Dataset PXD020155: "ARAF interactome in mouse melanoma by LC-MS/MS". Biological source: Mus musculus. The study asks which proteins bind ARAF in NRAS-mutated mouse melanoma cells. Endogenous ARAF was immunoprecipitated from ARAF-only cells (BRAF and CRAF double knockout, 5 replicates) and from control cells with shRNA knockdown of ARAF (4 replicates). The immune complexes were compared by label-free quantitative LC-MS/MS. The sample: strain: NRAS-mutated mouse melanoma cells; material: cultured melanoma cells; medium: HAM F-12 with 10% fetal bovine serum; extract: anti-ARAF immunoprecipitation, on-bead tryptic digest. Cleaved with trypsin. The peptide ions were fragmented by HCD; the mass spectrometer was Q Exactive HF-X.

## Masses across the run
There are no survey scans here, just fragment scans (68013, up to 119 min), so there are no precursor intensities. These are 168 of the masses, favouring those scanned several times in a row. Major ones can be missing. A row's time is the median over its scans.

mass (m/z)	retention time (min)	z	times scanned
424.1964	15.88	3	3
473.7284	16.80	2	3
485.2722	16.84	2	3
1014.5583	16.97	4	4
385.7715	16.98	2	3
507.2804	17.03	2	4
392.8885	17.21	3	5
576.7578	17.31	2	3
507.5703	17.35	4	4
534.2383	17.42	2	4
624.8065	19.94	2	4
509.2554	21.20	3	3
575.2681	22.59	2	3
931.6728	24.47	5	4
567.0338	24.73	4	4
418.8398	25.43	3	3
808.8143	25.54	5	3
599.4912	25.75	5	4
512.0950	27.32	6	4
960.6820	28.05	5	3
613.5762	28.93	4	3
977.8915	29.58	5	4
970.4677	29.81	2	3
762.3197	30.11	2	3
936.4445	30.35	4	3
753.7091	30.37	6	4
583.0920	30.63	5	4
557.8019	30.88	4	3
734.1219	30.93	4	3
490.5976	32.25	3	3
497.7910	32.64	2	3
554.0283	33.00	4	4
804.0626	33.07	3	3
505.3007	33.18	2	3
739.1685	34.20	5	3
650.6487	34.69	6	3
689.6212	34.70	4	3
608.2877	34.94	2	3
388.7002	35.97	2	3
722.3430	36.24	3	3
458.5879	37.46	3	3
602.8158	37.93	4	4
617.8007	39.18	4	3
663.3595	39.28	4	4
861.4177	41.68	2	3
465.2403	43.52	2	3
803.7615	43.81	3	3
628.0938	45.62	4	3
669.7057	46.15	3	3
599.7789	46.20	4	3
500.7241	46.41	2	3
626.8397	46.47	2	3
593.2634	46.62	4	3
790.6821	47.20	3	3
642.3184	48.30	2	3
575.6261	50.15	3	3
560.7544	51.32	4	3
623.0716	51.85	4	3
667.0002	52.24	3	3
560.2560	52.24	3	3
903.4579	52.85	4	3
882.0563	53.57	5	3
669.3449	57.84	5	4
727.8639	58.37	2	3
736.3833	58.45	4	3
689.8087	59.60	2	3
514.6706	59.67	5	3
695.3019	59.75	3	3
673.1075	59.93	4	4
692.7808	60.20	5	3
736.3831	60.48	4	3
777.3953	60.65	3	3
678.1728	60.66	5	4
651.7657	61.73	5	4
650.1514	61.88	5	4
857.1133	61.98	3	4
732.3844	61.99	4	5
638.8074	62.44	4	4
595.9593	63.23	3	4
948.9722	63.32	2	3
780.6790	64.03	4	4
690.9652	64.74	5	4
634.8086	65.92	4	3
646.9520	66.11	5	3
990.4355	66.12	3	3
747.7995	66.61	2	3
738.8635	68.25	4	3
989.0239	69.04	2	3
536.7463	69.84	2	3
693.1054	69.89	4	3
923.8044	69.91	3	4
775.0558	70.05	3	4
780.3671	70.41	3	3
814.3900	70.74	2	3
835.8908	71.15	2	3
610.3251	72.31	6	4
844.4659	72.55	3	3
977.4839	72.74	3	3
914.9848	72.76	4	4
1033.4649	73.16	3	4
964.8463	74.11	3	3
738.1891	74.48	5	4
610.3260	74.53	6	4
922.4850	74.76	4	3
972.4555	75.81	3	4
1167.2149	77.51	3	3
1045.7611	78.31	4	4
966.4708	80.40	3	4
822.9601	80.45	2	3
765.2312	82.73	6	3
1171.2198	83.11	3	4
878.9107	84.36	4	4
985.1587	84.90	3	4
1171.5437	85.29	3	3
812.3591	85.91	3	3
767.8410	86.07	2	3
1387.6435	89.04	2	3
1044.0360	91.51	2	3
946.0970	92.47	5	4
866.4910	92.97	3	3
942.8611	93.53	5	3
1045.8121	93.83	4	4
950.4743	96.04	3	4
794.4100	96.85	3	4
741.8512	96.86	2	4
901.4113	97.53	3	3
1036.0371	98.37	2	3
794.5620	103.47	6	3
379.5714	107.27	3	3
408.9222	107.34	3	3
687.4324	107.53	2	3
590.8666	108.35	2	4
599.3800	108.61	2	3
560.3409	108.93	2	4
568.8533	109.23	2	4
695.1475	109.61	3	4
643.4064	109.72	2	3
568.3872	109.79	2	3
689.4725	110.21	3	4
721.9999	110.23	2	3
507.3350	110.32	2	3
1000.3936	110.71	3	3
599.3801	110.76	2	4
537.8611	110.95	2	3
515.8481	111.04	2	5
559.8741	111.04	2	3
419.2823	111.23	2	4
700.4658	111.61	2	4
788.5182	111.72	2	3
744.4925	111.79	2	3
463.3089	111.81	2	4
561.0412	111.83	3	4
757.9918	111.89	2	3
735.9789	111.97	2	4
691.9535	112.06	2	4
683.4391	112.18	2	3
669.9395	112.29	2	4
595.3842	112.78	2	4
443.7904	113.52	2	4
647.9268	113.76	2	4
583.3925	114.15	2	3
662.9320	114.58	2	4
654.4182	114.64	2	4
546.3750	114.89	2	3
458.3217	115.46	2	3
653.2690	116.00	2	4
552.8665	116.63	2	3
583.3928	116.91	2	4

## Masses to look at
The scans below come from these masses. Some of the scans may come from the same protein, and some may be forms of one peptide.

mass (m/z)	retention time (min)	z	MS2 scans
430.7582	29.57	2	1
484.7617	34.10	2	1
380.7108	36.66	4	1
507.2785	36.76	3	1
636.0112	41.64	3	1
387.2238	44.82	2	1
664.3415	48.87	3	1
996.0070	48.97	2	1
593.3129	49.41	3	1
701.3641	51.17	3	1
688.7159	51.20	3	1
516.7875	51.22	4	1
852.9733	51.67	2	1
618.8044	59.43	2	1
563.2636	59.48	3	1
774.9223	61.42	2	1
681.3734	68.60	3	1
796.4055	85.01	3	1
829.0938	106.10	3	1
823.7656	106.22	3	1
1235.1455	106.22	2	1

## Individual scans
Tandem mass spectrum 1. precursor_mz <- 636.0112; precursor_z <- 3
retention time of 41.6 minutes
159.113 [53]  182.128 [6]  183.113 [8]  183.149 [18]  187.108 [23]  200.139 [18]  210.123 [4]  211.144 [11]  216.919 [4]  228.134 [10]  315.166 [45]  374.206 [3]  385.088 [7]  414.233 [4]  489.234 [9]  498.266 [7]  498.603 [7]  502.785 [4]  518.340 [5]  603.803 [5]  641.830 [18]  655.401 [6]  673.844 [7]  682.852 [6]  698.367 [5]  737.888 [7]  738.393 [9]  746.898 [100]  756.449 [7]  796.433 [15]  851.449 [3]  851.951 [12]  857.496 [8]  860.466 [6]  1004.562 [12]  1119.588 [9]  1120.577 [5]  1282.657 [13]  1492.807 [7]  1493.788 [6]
Peptide candidates:
* SVQVPIYDFTTHSRKK	99%
From: Uridine-cytidine kinase-like 1 (Uckl1, Q91YL3)
Matched peaks: a2 = 159.113, int. PI-CO = 183.149, b2 = 187.108, int. VQ-CO = 200.139, int. PI = 211.144, int. VQ = 228.134, b3 = 315.166, int. PIY = 374.206, b4 = 414.233, int. PIYD = 489.234, y8^2 = 502.785, y4 = 518.340, y10^2 = 641.830, y5 = 655.401, y11^2 = 698.367, y12-H2O^2 = 737.888, y12-NH3^2 = 738.393, y12^2 = 746.898, y6 = 756.449, y13^2 = 796.433, y14-H2O^2 = 851.449, y14-NH3^2 = 851.951, y7 = 857.496, y14^2 = 860.466, y8 = 1004.562, y9 = 1119.588, y10 = 1282.657

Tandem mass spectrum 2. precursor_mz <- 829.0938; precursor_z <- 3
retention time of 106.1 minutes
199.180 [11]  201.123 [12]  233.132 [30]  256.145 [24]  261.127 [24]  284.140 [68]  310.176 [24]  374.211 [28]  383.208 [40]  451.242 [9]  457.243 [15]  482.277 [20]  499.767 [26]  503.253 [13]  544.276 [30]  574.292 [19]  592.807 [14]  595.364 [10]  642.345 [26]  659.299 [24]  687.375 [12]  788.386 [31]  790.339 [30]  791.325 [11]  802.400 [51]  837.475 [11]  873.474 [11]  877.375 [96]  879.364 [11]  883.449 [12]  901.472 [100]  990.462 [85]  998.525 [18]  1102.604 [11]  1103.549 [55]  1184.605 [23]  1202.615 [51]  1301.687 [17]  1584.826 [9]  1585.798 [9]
Peptide candidates:
* M(+15.99)IIEALDVPWVVLLSMDSFYK	99%
From: Uridine-cytidine kinase-like 1 (Uckl1, Q91YL3)
Matched peaks: int. LS = 201.123, a2 = 233.132, int. PW-CO = 256.145, b2 = 261.127, int. PW = 284.140, y2 = 310.176, b3 = 374.211, int. VPW = 383.208, y3 = 457.243, int. VPWV = 482.277, b4 = 503.253, y4 = 544.276, b5 = 574.292, y10-H2O^2 = 592.807, int. PWVVL = 595.364, y11-H2O^2 = 642.345, y5 = 659.299, b6 = 687.375, y6 = 790.339, b7 = 802.400, b8-CH4SO = 837.475, a8 = 873.474, y7 = 877.375, b8-H2O = 883.449, b8 = 901.472, y8 = 990.462, b9 = 998.525, y9 = 1103.549, b10 = 1184.605, y10 = 1202.615, y11 = 1301.687, y13 = 1584.826

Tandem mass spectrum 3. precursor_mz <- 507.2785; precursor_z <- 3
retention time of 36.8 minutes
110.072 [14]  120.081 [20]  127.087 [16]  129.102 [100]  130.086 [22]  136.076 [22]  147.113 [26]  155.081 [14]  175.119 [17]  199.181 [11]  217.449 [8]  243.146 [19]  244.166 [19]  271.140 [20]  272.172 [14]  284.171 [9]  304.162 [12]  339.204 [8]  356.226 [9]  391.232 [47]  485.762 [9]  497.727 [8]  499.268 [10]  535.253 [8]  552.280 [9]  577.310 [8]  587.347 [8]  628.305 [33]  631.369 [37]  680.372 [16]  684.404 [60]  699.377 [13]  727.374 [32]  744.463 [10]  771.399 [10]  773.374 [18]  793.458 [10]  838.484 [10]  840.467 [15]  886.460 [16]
Peptide candidates:
* GRDIEGVIKQYNK	90%
From: Uridine-cytidine kinase-like 1 (Uckl1, Q91YL3)
Matched peaks: y1-H2O = 129.102, y1-NH3 = 130.086, imm(Y) = 136.076, y1 = 147.113, y2-H2O = 243.146, y4-NH3 = 535.253, y4 = 552.280, b6 = 628.305, y5 = 680.372, a7 = 699.377, b7 = 727.374, y6 = 793.458

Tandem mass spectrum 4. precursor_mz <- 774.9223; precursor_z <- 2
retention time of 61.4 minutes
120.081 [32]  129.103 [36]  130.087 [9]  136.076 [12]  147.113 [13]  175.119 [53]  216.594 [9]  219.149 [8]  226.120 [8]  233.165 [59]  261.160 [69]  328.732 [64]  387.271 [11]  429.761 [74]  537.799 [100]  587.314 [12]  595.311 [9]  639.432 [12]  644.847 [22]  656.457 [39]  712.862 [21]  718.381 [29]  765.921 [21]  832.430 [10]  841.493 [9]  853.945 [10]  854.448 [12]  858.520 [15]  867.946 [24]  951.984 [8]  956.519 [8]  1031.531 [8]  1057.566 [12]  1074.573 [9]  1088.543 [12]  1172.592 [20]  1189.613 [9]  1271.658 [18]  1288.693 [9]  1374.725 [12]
Peptide candidates:
* IFVDTDSDIRLVR	99%
From: Uridine-cytidine kinase-like 1 (Uckl1, Q91YL3)
Matched peaks: imm(F) = 120.081, y1 = 175.119, a2 = 233.165, b2 = 261.160, y3 = 387.271, y7^2 = 429.761, y9^2 = 537.799, y10^2 = 595.311, y5-NH3 = 639.432, y11^2 = 644.847, y5 = 656.457, y12^2 = 718.381, precursor-H2O^2 = 765.921, y7-NH3 = 841.493, y7 = 858.520, y8-NH3 = 956.519, y9-NH3 = 1057.566, y10-NH3 = 1172.592, y10 = 1189.613, y11-NH3 = 1271.658, y11 = 1288.693, b12 = 1374.725

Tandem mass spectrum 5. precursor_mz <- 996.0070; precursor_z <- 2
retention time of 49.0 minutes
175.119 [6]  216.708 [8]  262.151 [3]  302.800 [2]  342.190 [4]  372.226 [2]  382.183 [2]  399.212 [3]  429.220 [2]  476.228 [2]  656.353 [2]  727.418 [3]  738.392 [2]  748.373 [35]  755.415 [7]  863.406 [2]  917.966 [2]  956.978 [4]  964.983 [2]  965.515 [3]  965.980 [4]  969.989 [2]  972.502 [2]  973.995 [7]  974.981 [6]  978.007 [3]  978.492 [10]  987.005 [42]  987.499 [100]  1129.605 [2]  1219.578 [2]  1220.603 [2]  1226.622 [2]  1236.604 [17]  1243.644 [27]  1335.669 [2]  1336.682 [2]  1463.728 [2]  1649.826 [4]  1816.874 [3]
Peptide candidates:
* QGRSVQVPIYDFTTHSR	99%
From: Uridine-cytidine kinase-like 1 (Uckl1, Q91YL3)
Matched peaks: y1 = 175.119, y2 = 262.151, b3 = 342.190, y3-NH3 = 382.183, y3 = 399.212, b4 = 429.220, b6 = 656.353, a7 = 727.418, b7-NH3 = 738.392, y6 = 748.373, b7 = 755.415, y7 = 863.406, precursor-H2O^2 = 987.005, precursor-NH3^2 = 987.499, y10-NH3 = 1219.578, b11-NH3 = 1226.622, y10 = 1236.604, b11 = 1243.644, y11 = 1335.669, y11 13C = 1336.682, y12 = 1463.728, y14 = 1649.826

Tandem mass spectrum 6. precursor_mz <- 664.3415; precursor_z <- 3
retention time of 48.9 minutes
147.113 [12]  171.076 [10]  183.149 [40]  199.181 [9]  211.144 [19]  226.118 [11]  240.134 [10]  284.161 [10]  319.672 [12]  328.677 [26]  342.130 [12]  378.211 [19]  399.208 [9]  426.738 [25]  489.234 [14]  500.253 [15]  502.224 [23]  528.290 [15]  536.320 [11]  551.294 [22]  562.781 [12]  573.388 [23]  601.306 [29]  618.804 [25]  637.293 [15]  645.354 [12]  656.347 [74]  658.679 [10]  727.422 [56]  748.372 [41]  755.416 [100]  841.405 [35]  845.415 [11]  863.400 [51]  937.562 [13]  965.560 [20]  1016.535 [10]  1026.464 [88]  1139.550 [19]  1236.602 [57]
The same neutral mass as scan 5, in a different charge state and at about the same time. Recurring here: scan 5's b6, b7, y3, y6, y7 and y10.
Peptide candidates:
* QGRSVQVPIYDFTTHSR	99%
From: Uridine-cytidine kinase-like 1 (Uckl1, Q91YL3)
Matched peaks: int. PI-CO = 183.149, int. PI = 211.144, b6-H2O^2 = 319.672, b6^2 = 328.677, b7^2 = 378.211, y3 = 399.208, b8^2 = 426.738, int. PIYD = 489.234, y4 = 500.253, b5 = 528.290, y5 = 601.306, y10^2 = 618.804, b6 = 656.347, a7 = 727.422, y6 = 748.372, b7 = 755.416, y7 = 863.400, a9 = 937.562, b9 = 965.560, y8 = 1026.464, y9 = 1139.550, y10 = 1236.602

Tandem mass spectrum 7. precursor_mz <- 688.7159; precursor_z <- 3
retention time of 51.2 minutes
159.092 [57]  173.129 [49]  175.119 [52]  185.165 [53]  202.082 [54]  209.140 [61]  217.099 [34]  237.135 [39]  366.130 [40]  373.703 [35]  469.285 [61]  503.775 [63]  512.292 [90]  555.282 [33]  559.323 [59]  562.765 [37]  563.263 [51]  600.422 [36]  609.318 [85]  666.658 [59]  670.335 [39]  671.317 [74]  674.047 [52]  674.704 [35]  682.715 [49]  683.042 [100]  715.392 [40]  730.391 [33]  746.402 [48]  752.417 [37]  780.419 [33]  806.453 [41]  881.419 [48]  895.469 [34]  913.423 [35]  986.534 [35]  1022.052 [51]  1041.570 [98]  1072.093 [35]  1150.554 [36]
Peptide candidates:
* SNAGTLDRLLPPVGTGRSPR	60%
From: Uridine-cytidine kinase-like 1 (Uckl1, Q91YL3), if the peptide is right
Matched peaks: y1 = 175.119, b2 = 202.082, y10-NH3^2 = 503.775, y10^2 = 512.292, precursor-H2O^3 = 682.715, precursor-NH3^3 = 683.042, y7 = 730.391, y14-NH3^2 = 752.417, b10 = 1041.570

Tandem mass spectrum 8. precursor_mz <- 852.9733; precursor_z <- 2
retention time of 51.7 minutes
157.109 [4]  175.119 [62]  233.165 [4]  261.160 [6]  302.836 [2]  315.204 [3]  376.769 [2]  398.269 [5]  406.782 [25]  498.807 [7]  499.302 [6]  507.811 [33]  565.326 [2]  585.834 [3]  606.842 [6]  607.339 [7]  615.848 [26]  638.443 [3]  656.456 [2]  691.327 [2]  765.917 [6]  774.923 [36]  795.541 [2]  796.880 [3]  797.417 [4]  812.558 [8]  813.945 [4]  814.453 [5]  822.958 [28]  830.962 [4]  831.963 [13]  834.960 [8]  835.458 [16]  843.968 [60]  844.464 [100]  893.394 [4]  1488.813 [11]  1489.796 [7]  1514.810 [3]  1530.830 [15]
Relative to scan 4, this peptide measures about 156.10 Da heavier. Recurring here: scan 4's b2 and y1. Shifted by that mass, divided by the ion's charge: scan 4's b12 to 1530.830 (b13 here), y5 to 812.558 (y6 here), y7^2 to 507.811 (y8^2 here), y9^2 to 615.848 (y10^2 here).
Peptide candidates:
* IFVDTDSDIRLVRR	90%
From: Uridine-cytidine kinase-like 1 (Uckl1, Q91YL3)
Matched peaks: y1-H2O = 157.109, y1 = 175.119, a2 = 233.165, b2 = 261.160, y8-H2O^2 = 498.807, y8-NH3^2 = 499.302, y8^2 = 507.811, y9^2 = 565.326, y10-H2O^2 = 606.842, y10-NH3^2 = 607.339, y10^2 = 615.848, b6 = 691.327, b13^2 = 765.917, y6 = 812.558, precursor-H2O^2 = 843.968, precursor-NH3^2 = 844.464, b8 = 893.394, b13 = 1530.830

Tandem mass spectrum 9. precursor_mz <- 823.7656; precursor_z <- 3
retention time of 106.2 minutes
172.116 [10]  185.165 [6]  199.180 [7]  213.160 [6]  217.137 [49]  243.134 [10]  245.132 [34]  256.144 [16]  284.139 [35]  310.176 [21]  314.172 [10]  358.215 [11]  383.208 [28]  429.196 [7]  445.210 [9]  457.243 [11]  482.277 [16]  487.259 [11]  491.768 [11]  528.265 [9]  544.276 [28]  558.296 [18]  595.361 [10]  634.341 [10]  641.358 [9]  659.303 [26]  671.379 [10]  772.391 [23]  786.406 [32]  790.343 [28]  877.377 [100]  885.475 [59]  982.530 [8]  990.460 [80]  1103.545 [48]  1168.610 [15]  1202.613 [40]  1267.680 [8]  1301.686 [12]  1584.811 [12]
Against scan 2, the neutral mass is about 15.98 Da lighter. The peaks in common include scan 2's y5, y6, y7, y8, y9, y10, y11 and y13. Shifted by that mass: that scan's b4 to 487.259, b5 to 558.296, b6 to 671.379, b7 to 786.406, b8 to 885.475.
Peptide candidates:
* MIIEALDVPWVVLLSMDSFYK	99%
From: Uridine-cytidine kinase-like 1 (Uckl1, Q91YL3)
Matched peaks: int. VL-CO = 185.165, int. VL = 213.160, a2 = 217.137, int. IE = 243.134, b2 = 245.132, int. PW-CO = 256.144, int. PW = 284.139, y2 = 310.176, int. IEA = 314.172, b3 = 358.215, int. VPW = 383.208, int. EALD = 429.196, y3 = 457.243, int. VPWV = 482.277, b4 = 487.259, y4 = 544.276, b5 = 558.296, int. PWVVL = 595.361, y5 = 659.303, b6 = 671.379, b7 = 786.406, y6 = 790.343, y7 = 877.377, b8 = 885.475, b9 = 982.530, y8 = 990.460, y9 = 1103.545, b10 = 1168.610, y10 = 1202.613, b11 = 1267.680, y11 = 1301.686, y13 = 1584.811

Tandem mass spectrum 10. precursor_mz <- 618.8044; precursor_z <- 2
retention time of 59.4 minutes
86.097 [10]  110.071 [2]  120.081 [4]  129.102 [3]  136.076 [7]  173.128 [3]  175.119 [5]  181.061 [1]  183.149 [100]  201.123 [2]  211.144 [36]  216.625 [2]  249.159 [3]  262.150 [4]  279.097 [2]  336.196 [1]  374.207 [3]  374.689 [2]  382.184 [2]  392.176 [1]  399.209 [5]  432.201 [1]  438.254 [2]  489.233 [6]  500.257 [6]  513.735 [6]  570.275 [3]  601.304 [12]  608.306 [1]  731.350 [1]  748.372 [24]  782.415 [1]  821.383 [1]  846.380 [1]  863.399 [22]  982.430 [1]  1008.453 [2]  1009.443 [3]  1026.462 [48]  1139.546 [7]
Relative to scan 5, this peptide measures about 754.41 Da lighter. The peaks in common include that scan's y1, y2, y3, y6 and y7. Moved by the same mass: that scan's b11 to 489.233 (b4 here).
Peptide candidates:
* PIYDFTTHSR	99%
From: Uridine-cytidine kinase-like 1 (Uckl1, Q91YL3)
Matched peaks: imm(L/I) = 86.097, imm(H) = 110.071, imm(F) = 120.081, imm(Y) = 136.076, y1 = 175.119, a2 = 183.149, b2 = 211.144, y2 = 262.150, int. YD = 279.097, b3 = 374.207, y6^2 = 374.689, y3-NH3 = 382.184, y3 = 399.209, y7^2 = 432.201, b4 = 489.233, y4 = 500.257, y8^2 = 513.735, y9^2 = 570.275, y5 = 601.304, y6-NH3 = 731.350, y6 = 748.372, y7-NH3 = 846.380, y7 = 863.399, y8-H2O = 1008.453, y8-NH3 = 1009.443, y8 = 1026.462, y9 = 1139.546

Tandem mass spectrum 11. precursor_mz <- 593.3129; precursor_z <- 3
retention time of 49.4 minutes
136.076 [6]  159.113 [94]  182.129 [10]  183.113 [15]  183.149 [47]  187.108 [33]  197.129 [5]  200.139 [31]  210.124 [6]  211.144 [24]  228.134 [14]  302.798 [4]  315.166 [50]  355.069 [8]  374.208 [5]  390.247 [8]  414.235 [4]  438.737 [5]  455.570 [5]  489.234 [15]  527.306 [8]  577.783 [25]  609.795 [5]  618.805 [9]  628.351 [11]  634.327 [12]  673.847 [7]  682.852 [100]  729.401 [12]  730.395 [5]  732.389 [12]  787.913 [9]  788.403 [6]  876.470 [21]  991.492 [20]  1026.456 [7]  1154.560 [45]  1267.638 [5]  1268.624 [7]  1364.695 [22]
Compared with scan 1, the neutral mass is about 128.09 Da lighter. Shared peaks include scan 1's b2, b3 and b4. Shifted by that mass: that scan's y4 to 390.247 (y3 here), y5 to 527.306 (y4 here), y6 to 628.351 (y5 here), y7 to 729.401 (y6 here), y8 to 876.470 (y7 here).
Peptide candidates:
* SVQVPIYDFTTHSRK	99%
From: Uridine-cytidine kinase-like 1 (Uckl1, Q91YL3)
Matched peaks: imm(Y) = 136.076, a2 = 159.113, int. PI-CO = 183.149, b2 = 187.108, int. VP = 197.129, int. VQ-CO = 200.139, int. PI = 211.144, int. VQ = 228.134, b3 = 315.166, int. PIY = 374.208, y3 = 390.247, b4 = 414.235, y7^2 = 438.737, int. PIYD = 489.234, y4 = 527.306, y9^2 = 577.783, y5 = 628.351, y10^2 = 634.327, y11-H2O^2 = 673.847, y11^2 = 682.852, y6 = 729.401, y12^2 = 732.389, y7 = 876.470, y8 = 991.492, y9 = 1154.560, y10 = 1267.638, y11 = 1364.695

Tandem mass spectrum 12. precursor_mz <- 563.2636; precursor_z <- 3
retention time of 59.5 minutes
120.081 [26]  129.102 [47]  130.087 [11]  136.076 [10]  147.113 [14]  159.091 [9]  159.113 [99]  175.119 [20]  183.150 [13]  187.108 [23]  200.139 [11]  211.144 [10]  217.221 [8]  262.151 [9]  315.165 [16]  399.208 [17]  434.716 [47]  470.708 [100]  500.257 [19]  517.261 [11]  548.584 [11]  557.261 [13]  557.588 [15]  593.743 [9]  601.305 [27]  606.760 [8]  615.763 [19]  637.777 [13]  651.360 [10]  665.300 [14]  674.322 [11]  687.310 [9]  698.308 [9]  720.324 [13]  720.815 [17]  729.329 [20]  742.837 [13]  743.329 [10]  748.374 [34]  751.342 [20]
Compared with scan 11, the neutral mass is about 90.15 Da lighter. Shared peaks include that scan's b2 and b3. Shifted by that mass, divided by the ion's charge: that scan's y11^2 to 637.777 (y10^2 here), y12^2 to 687.310 (y11^2 here).
Peptide candidates:
* SVQVPIYDFTTHSR + a calcium ion in place of two protons (+37.947 Da) (site open)	90%
From: Uridine-cytidine kinase-like 1 (Uckl1, Q91YL3)
Matched peaks: imm(F) = 120.081, imm(Y) = 136.076, a2 = 159.113, y1 = 175.119, int. PI-CO = 183.150, b2 = 187.108, int. PI = 211.144, y2 = 262.151, b3 = 315.165, y3 = 399.208, y4 = 500.257, precursor-H2O^3 = 557.261, precursor-NH3^3 = 557.588, y5 = 601.305, y10^2 = 637.777, y11^2 = 687.310, y6 = 748.374, y12^2 = 751.342

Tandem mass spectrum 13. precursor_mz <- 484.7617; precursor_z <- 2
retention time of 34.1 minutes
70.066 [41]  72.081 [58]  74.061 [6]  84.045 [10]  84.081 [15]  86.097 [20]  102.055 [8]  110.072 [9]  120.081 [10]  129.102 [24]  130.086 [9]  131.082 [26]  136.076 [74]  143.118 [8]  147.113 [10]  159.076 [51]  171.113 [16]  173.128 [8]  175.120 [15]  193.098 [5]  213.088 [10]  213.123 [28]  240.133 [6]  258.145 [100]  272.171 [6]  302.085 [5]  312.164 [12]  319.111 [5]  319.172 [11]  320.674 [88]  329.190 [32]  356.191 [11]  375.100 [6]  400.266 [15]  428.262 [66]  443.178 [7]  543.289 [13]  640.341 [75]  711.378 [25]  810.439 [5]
Peptide candidates:
* SAVAPDVPGR	99%
From: Uridine-cytidine kinase-like 1 (Uckl1, Q91YL3)
Matched peaks: imm(P) = 70.066, imm(V) = 72.081, a2 = 131.082, int. AV-CO = 143.118, b2 = 159.076, int. AV = 171.113, y1 = 175.120, int. PD = 213.088, b3-H2O = 240.133, b3 = 258.145, y3-NH3 = 312.164, y6^2 = 320.674, y3 = 329.190, y7^2 = 356.191, y4 = 428.262, y5 = 543.289, y7 = 711.378

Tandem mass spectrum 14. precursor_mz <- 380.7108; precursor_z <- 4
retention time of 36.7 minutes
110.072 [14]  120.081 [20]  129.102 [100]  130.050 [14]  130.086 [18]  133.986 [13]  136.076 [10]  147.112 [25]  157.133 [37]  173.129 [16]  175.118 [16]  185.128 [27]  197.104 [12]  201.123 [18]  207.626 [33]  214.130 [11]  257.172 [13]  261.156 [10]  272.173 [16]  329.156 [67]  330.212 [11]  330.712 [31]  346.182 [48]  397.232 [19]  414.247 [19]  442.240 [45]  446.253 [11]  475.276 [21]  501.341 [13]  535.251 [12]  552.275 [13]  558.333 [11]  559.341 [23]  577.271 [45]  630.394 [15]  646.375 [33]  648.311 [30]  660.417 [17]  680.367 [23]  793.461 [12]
The same neutral mass as scan 3, in a different charge state and at about the same time. Shared peaks include scan 3's y1, y4, y5 and y6.
Peptide candidates:
* GRDIEGVIKQYNK	99%
From: Uridine-cytidine kinase-like 1 (Uckl1, Q91YL3)
Matched peaks: y1-H2O = 129.102, y1-NH3 = 130.086, imm(Y) = 136.076, y1 = 147.112, b2-NH3 = 197.104, b2 = 214.130, y2 = 261.156, b3 = 329.156, y6^2 = 397.232, a4 = 414.247, b4 = 442.240, y8^2 = 475.276, y4-NH3 = 535.251, y4 = 552.275, y5 = 680.367, y6 = 793.461

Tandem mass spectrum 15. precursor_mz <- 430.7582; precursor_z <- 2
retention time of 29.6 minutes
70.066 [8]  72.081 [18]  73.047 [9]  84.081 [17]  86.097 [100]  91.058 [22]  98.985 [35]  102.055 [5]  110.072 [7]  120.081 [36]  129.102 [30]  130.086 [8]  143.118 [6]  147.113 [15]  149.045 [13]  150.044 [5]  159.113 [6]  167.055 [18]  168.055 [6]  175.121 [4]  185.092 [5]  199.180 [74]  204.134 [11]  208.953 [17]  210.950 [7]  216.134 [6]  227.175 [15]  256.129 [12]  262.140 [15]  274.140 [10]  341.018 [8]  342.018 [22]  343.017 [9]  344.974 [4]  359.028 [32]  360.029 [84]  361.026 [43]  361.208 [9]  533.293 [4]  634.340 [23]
Peptide candidates:
* IITTAVDK	98%
From: Uridine-cytidine kinase-like 1 (Uckl1, Q91YL3)
Matched peaks: imm(V) = 72.081, imm(K-NH3) = 84.081, imm(L/I) = 86.097, y1-H2O = 129.102, y1-NH3 = 130.086, y1 = 147.113, a2 = 199.180, b2 = 227.175, int. TTA-H2O = 256.129, y2 = 262.140, int. TTA = 274.140, y3 = 361.208, y5 = 533.293, y6 = 634.340

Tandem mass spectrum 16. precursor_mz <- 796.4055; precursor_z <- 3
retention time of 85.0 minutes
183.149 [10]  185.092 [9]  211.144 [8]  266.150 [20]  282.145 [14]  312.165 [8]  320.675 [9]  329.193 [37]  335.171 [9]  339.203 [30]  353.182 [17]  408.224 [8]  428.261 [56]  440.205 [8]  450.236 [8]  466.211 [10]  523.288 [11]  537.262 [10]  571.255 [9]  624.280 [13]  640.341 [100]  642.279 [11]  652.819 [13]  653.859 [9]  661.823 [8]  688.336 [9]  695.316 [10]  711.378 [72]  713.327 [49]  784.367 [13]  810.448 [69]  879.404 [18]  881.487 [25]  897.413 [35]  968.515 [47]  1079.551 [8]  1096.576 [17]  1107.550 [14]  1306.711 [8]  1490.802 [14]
Relative to scan 13, the neutral mass is about 1418.69 Da heavier. Shared peaks include scan 13's y3, y4, y6^2 and y7.
Peptide candidates:
* (+42.01)-AAPPASMSAAPSPLQSAVAPDVPGR	98%
From: Uridine-cytidine kinase-like 1 (Uckl1, Q91YL3)
Matched peaks: int. PL-CO = 183.149, b2 = 185.092, int. PL = 211.144, int. APP = 266.150, b3 = 282.145, y3-NH3 = 312.165, y6^2 = 320.675, y3 = 329.193, int. PLQ = 339.203, int. PPAS = 353.182, y4 = 428.261, b5 = 450.236, int. PSPLQ = 523.288, b6 = 537.262, int. PPASMS = 571.255, y6 = 640.341, y13^2 = 653.859, y7 = 711.378, y8 = 810.448, b10-H2O = 879.404, y9 = 881.487, b10 = 897.413, y10 = 968.515, y11-NH3 = 1079.551, y11 = 1096.576, y13 = 1306.711, y15 = 1490.802

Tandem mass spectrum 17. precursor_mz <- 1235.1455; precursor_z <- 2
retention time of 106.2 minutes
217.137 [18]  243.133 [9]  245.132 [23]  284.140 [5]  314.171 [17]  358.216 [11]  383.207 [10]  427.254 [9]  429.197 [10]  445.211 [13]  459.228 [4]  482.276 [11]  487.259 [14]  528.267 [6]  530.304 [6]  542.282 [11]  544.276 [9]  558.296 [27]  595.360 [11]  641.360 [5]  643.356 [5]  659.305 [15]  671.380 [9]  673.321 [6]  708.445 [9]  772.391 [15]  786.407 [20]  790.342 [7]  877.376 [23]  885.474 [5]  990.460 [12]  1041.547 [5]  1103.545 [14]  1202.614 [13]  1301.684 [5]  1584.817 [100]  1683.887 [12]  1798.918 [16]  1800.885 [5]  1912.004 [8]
Same neutral mass as scan 9, at another charge and at about the same time. Shared peaks include scan 9's y5, y6, y7, y8, y9, y10, y11 and y13.
Peptide candidates:
* MIIEALDVPWVVLLSMDSFYK	99%
From: Uridine-cytidine kinase-like 1 (Uckl1, Q91YL3)
Matched peaks: a2 = 217.137, int. IE = 243.133, b2 = 245.132, int. PW = 284.140, int. IEA = 314.171, b3 = 358.216, int. VPW = 383.207, int. IIEA = 427.254, int. EALD = 429.197, int. VPWV = 482.276, b4 = 487.259, a5 = 530.304, y4 = 544.276, b5 = 558.296, int. PWVVL = 595.360, y5 = 659.305, b6 = 671.380, int. PWVVLL = 708.445, b7 = 786.407, y6 = 790.342, y7 = 877.376, b8 = 885.474, y8 = 990.460, y9 = 1103.545, y10 = 1202.614, y11 = 1301.684, y13 = 1584.817, y14 = 1683.887, y15 = 1798.918, y16 = 1912.004

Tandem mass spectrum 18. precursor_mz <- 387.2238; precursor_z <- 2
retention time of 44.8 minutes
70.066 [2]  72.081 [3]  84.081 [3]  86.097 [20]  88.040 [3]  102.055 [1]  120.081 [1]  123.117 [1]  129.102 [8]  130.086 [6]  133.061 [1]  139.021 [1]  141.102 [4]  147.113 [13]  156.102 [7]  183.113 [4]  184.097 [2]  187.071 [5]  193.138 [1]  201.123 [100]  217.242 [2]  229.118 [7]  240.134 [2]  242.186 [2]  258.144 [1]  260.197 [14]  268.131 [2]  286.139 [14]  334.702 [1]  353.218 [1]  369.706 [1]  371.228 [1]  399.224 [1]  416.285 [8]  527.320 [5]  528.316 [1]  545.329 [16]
Peptide candidates:
* DIEGVIK	90%
From: Uridine-cytidine kinase-like 1 (Uckl1, Q91YL3)
Matched peaks: imm(V) = 72.081, imm(K-NH3) = 84.081, imm(L/I) = 86.097, a1 = 88.040, imm(E) = 102.055, y1-H2O = 129.102, y1-NH3 = 130.086, y1 = 147.113, int. EG = 187.071, a2 = 201.123, b2 = 229.118, y2-H2O = 242.186, y2 = 260.197, int. EGV-H2O = 268.131, int. EGV = 286.139, int. IEGV = 399.224, y4 = 416.285, y5-H2O = 527.320, y5 = 545.329

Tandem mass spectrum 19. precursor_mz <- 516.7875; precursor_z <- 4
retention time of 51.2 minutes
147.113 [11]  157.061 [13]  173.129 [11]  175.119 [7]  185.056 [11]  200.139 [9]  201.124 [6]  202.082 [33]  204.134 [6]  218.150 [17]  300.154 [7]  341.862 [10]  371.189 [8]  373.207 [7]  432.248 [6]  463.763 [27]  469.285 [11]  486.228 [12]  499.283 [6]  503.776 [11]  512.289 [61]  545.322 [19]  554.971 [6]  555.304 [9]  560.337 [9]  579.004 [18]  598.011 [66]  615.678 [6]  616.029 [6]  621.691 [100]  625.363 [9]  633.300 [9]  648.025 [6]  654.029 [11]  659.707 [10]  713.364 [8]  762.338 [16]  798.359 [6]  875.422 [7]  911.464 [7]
Peptide candidates:
* SNAGTLDRLLPPVGTGRSPR	99%
From: Uridine-cytidine kinase-like 1 (Uckl1, Q91YL3)
Matched peaks: y1 = 175.119, b2-NH3 = 185.056, b2 = 202.082, y10^3 = 341.862, y9^2 = 463.763, y13^3 = 469.285, y10-NH3^2 = 503.776, y10^2 = 512.289, y15^3 = 545.322, y5-NH3 = 555.304, y16^3 = 579.004, y17^3 = 598.011, y18^3 = 621.691, y19^3 = 659.707, y7-NH3 = 713.364, b9-NH3 = 911.464

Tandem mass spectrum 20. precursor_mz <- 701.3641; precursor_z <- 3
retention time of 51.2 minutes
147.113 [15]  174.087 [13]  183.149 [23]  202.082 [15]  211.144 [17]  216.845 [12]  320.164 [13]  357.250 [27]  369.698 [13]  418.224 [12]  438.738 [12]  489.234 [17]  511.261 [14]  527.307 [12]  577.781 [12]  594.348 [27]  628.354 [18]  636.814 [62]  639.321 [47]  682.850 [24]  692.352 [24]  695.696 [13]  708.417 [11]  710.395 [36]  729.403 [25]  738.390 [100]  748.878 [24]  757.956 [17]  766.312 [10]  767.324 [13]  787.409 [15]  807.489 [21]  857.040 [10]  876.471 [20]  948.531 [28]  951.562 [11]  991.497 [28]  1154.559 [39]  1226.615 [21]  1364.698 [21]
Against scan 11, the neutral mass is about 324.15 Da heavier. Recurring here: that scan's y6, y7, y7^2, y8, y9, y9^2, y11 and y11^2. Moved by the same mass: that scan's b2 to 511.261 (b5 here), b3 to 639.321 (b6 here), b4 to 738.390 (b7 here).
Peptide candidates:
* (-17.03)-QGRSVQVPIYDFTTHSRK	99%
From: Uridine-cytidine kinase-like 1 (Uckl1, Q91YL3)
Matched peaks: y1 = 147.113, int. PI-CO = 183.149, int. PI = 211.144, b6^2 = 320.164, b7^2 = 369.698, b8^2 = 418.224, y7^2 = 438.738, int. PIYD = 489.234, b5 = 511.261, y4 = 527.307, y9^2 = 577.781, y5 = 628.354, b6 = 639.321, y11^2 = 682.850, precursor-NH3^3 = 695.696, a7 = 710.395, y6 = 729.403, b7 = 738.390, y13-H2O^2 = 787.409, y7 = 876.471, b9 = 948.531, y8 = 991.497, y9 = 1154.559, b11 = 1226.615, y11 = 1364.698

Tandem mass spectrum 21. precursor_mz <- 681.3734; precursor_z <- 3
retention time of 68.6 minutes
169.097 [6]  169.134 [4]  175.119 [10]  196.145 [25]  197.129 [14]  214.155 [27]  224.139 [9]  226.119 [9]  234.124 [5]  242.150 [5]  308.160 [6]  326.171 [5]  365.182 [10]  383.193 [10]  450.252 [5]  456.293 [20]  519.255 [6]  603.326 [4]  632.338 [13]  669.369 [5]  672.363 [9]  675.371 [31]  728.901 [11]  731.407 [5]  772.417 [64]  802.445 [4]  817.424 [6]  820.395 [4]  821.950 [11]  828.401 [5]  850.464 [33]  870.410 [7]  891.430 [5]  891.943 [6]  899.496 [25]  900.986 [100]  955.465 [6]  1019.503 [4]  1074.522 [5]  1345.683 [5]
Peptide candidates:
* QITGVSILRAGETMEPALR	99%
From: Uridine-cytidine kinase-like 1 (Uckl1, Q91YL3)
Matched peaks: int. PA = 169.097, y1 = 175.119, a2 = 214.155, b2-H2O = 224.139, b2 = 242.150, b3-NH3 = 326.171, b4-NH3 = 383.193, y4 = 456.293, y12^2 = 672.363, precursor-H2O^3 = 675.371, y13^2 = 728.901, y14^2 = 772.417, y7 = 817.424, y15^2 = 821.950, y16^2 = 850.464, y17^2 = 900.986, y10 = 1074.522

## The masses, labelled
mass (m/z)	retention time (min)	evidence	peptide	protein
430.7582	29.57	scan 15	IITTAVDK	Uckl1
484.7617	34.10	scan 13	SAVAPDVPGR	Uckl1
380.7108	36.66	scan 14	GRDIEGVIKQYNK	Uckl1
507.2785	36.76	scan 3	GRDIEGVIKQYNK	Uckl1
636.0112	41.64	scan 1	SVQVPIYDFTTHSRKK	Uckl1
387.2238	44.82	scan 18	DIEGVIK	Uckl1
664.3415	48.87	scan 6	QGRSVQVPIYDFTTHSR	Uckl1
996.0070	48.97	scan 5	QGRSVQVPIYDFTTHSR	Uckl1
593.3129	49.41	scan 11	SVQVPIYDFTTHSRK	Uckl1
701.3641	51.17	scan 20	(-17.03)-QGRSVQVPIYDFTTHSRK	Uckl1
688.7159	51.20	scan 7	SNAGTLDRLLPPVGTGRSPR (uncertain)	Uckl1, if the peptide is right
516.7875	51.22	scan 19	SNAGTLDRLLPPVGTGRSPR	Uckl1
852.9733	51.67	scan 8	IFVDTDSDIRLVRR	Uckl1
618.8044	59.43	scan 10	PIYDFTTHSR	Uckl1
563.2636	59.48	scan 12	SVQVPIYDFTTHSR plus a calcium ion in place of two protons (+37.947 Da), site not determined	Uckl1
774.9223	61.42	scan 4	IFVDTDSDIRLVR	Uckl1
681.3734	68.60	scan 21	QITGVSILRAGETMEPALR	Uckl1
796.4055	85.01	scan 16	(+42.01)-AAPPASMSAAPSPLQSAVAPDVPGR	Uckl1
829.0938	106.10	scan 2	M(+15.99)IIEALDVPWVVLLSMDSFYK	Uckl1
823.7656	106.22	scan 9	MIIEALDVPWVVLLSMDSFYK	Uckl1
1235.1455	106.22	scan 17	MIIEALDVPWVVLLSMDSFYK	Uckl1

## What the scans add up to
- Scans 1, 2, 3, 4, 5, 6, 8, 9, 10, 11, 12, 13, 14, 15, 16, 17, 18, 19, 20 and 21: 16 peptides of Uridine-cytidine kinase-like 1 (Uckl1, Q91YL3). These scans cover residues 2-26, 39-58, 117-137, 174-192, 224-237, 246-258, 393-411 and 503-510 of its 548 residues. Scan 7 may belong here too.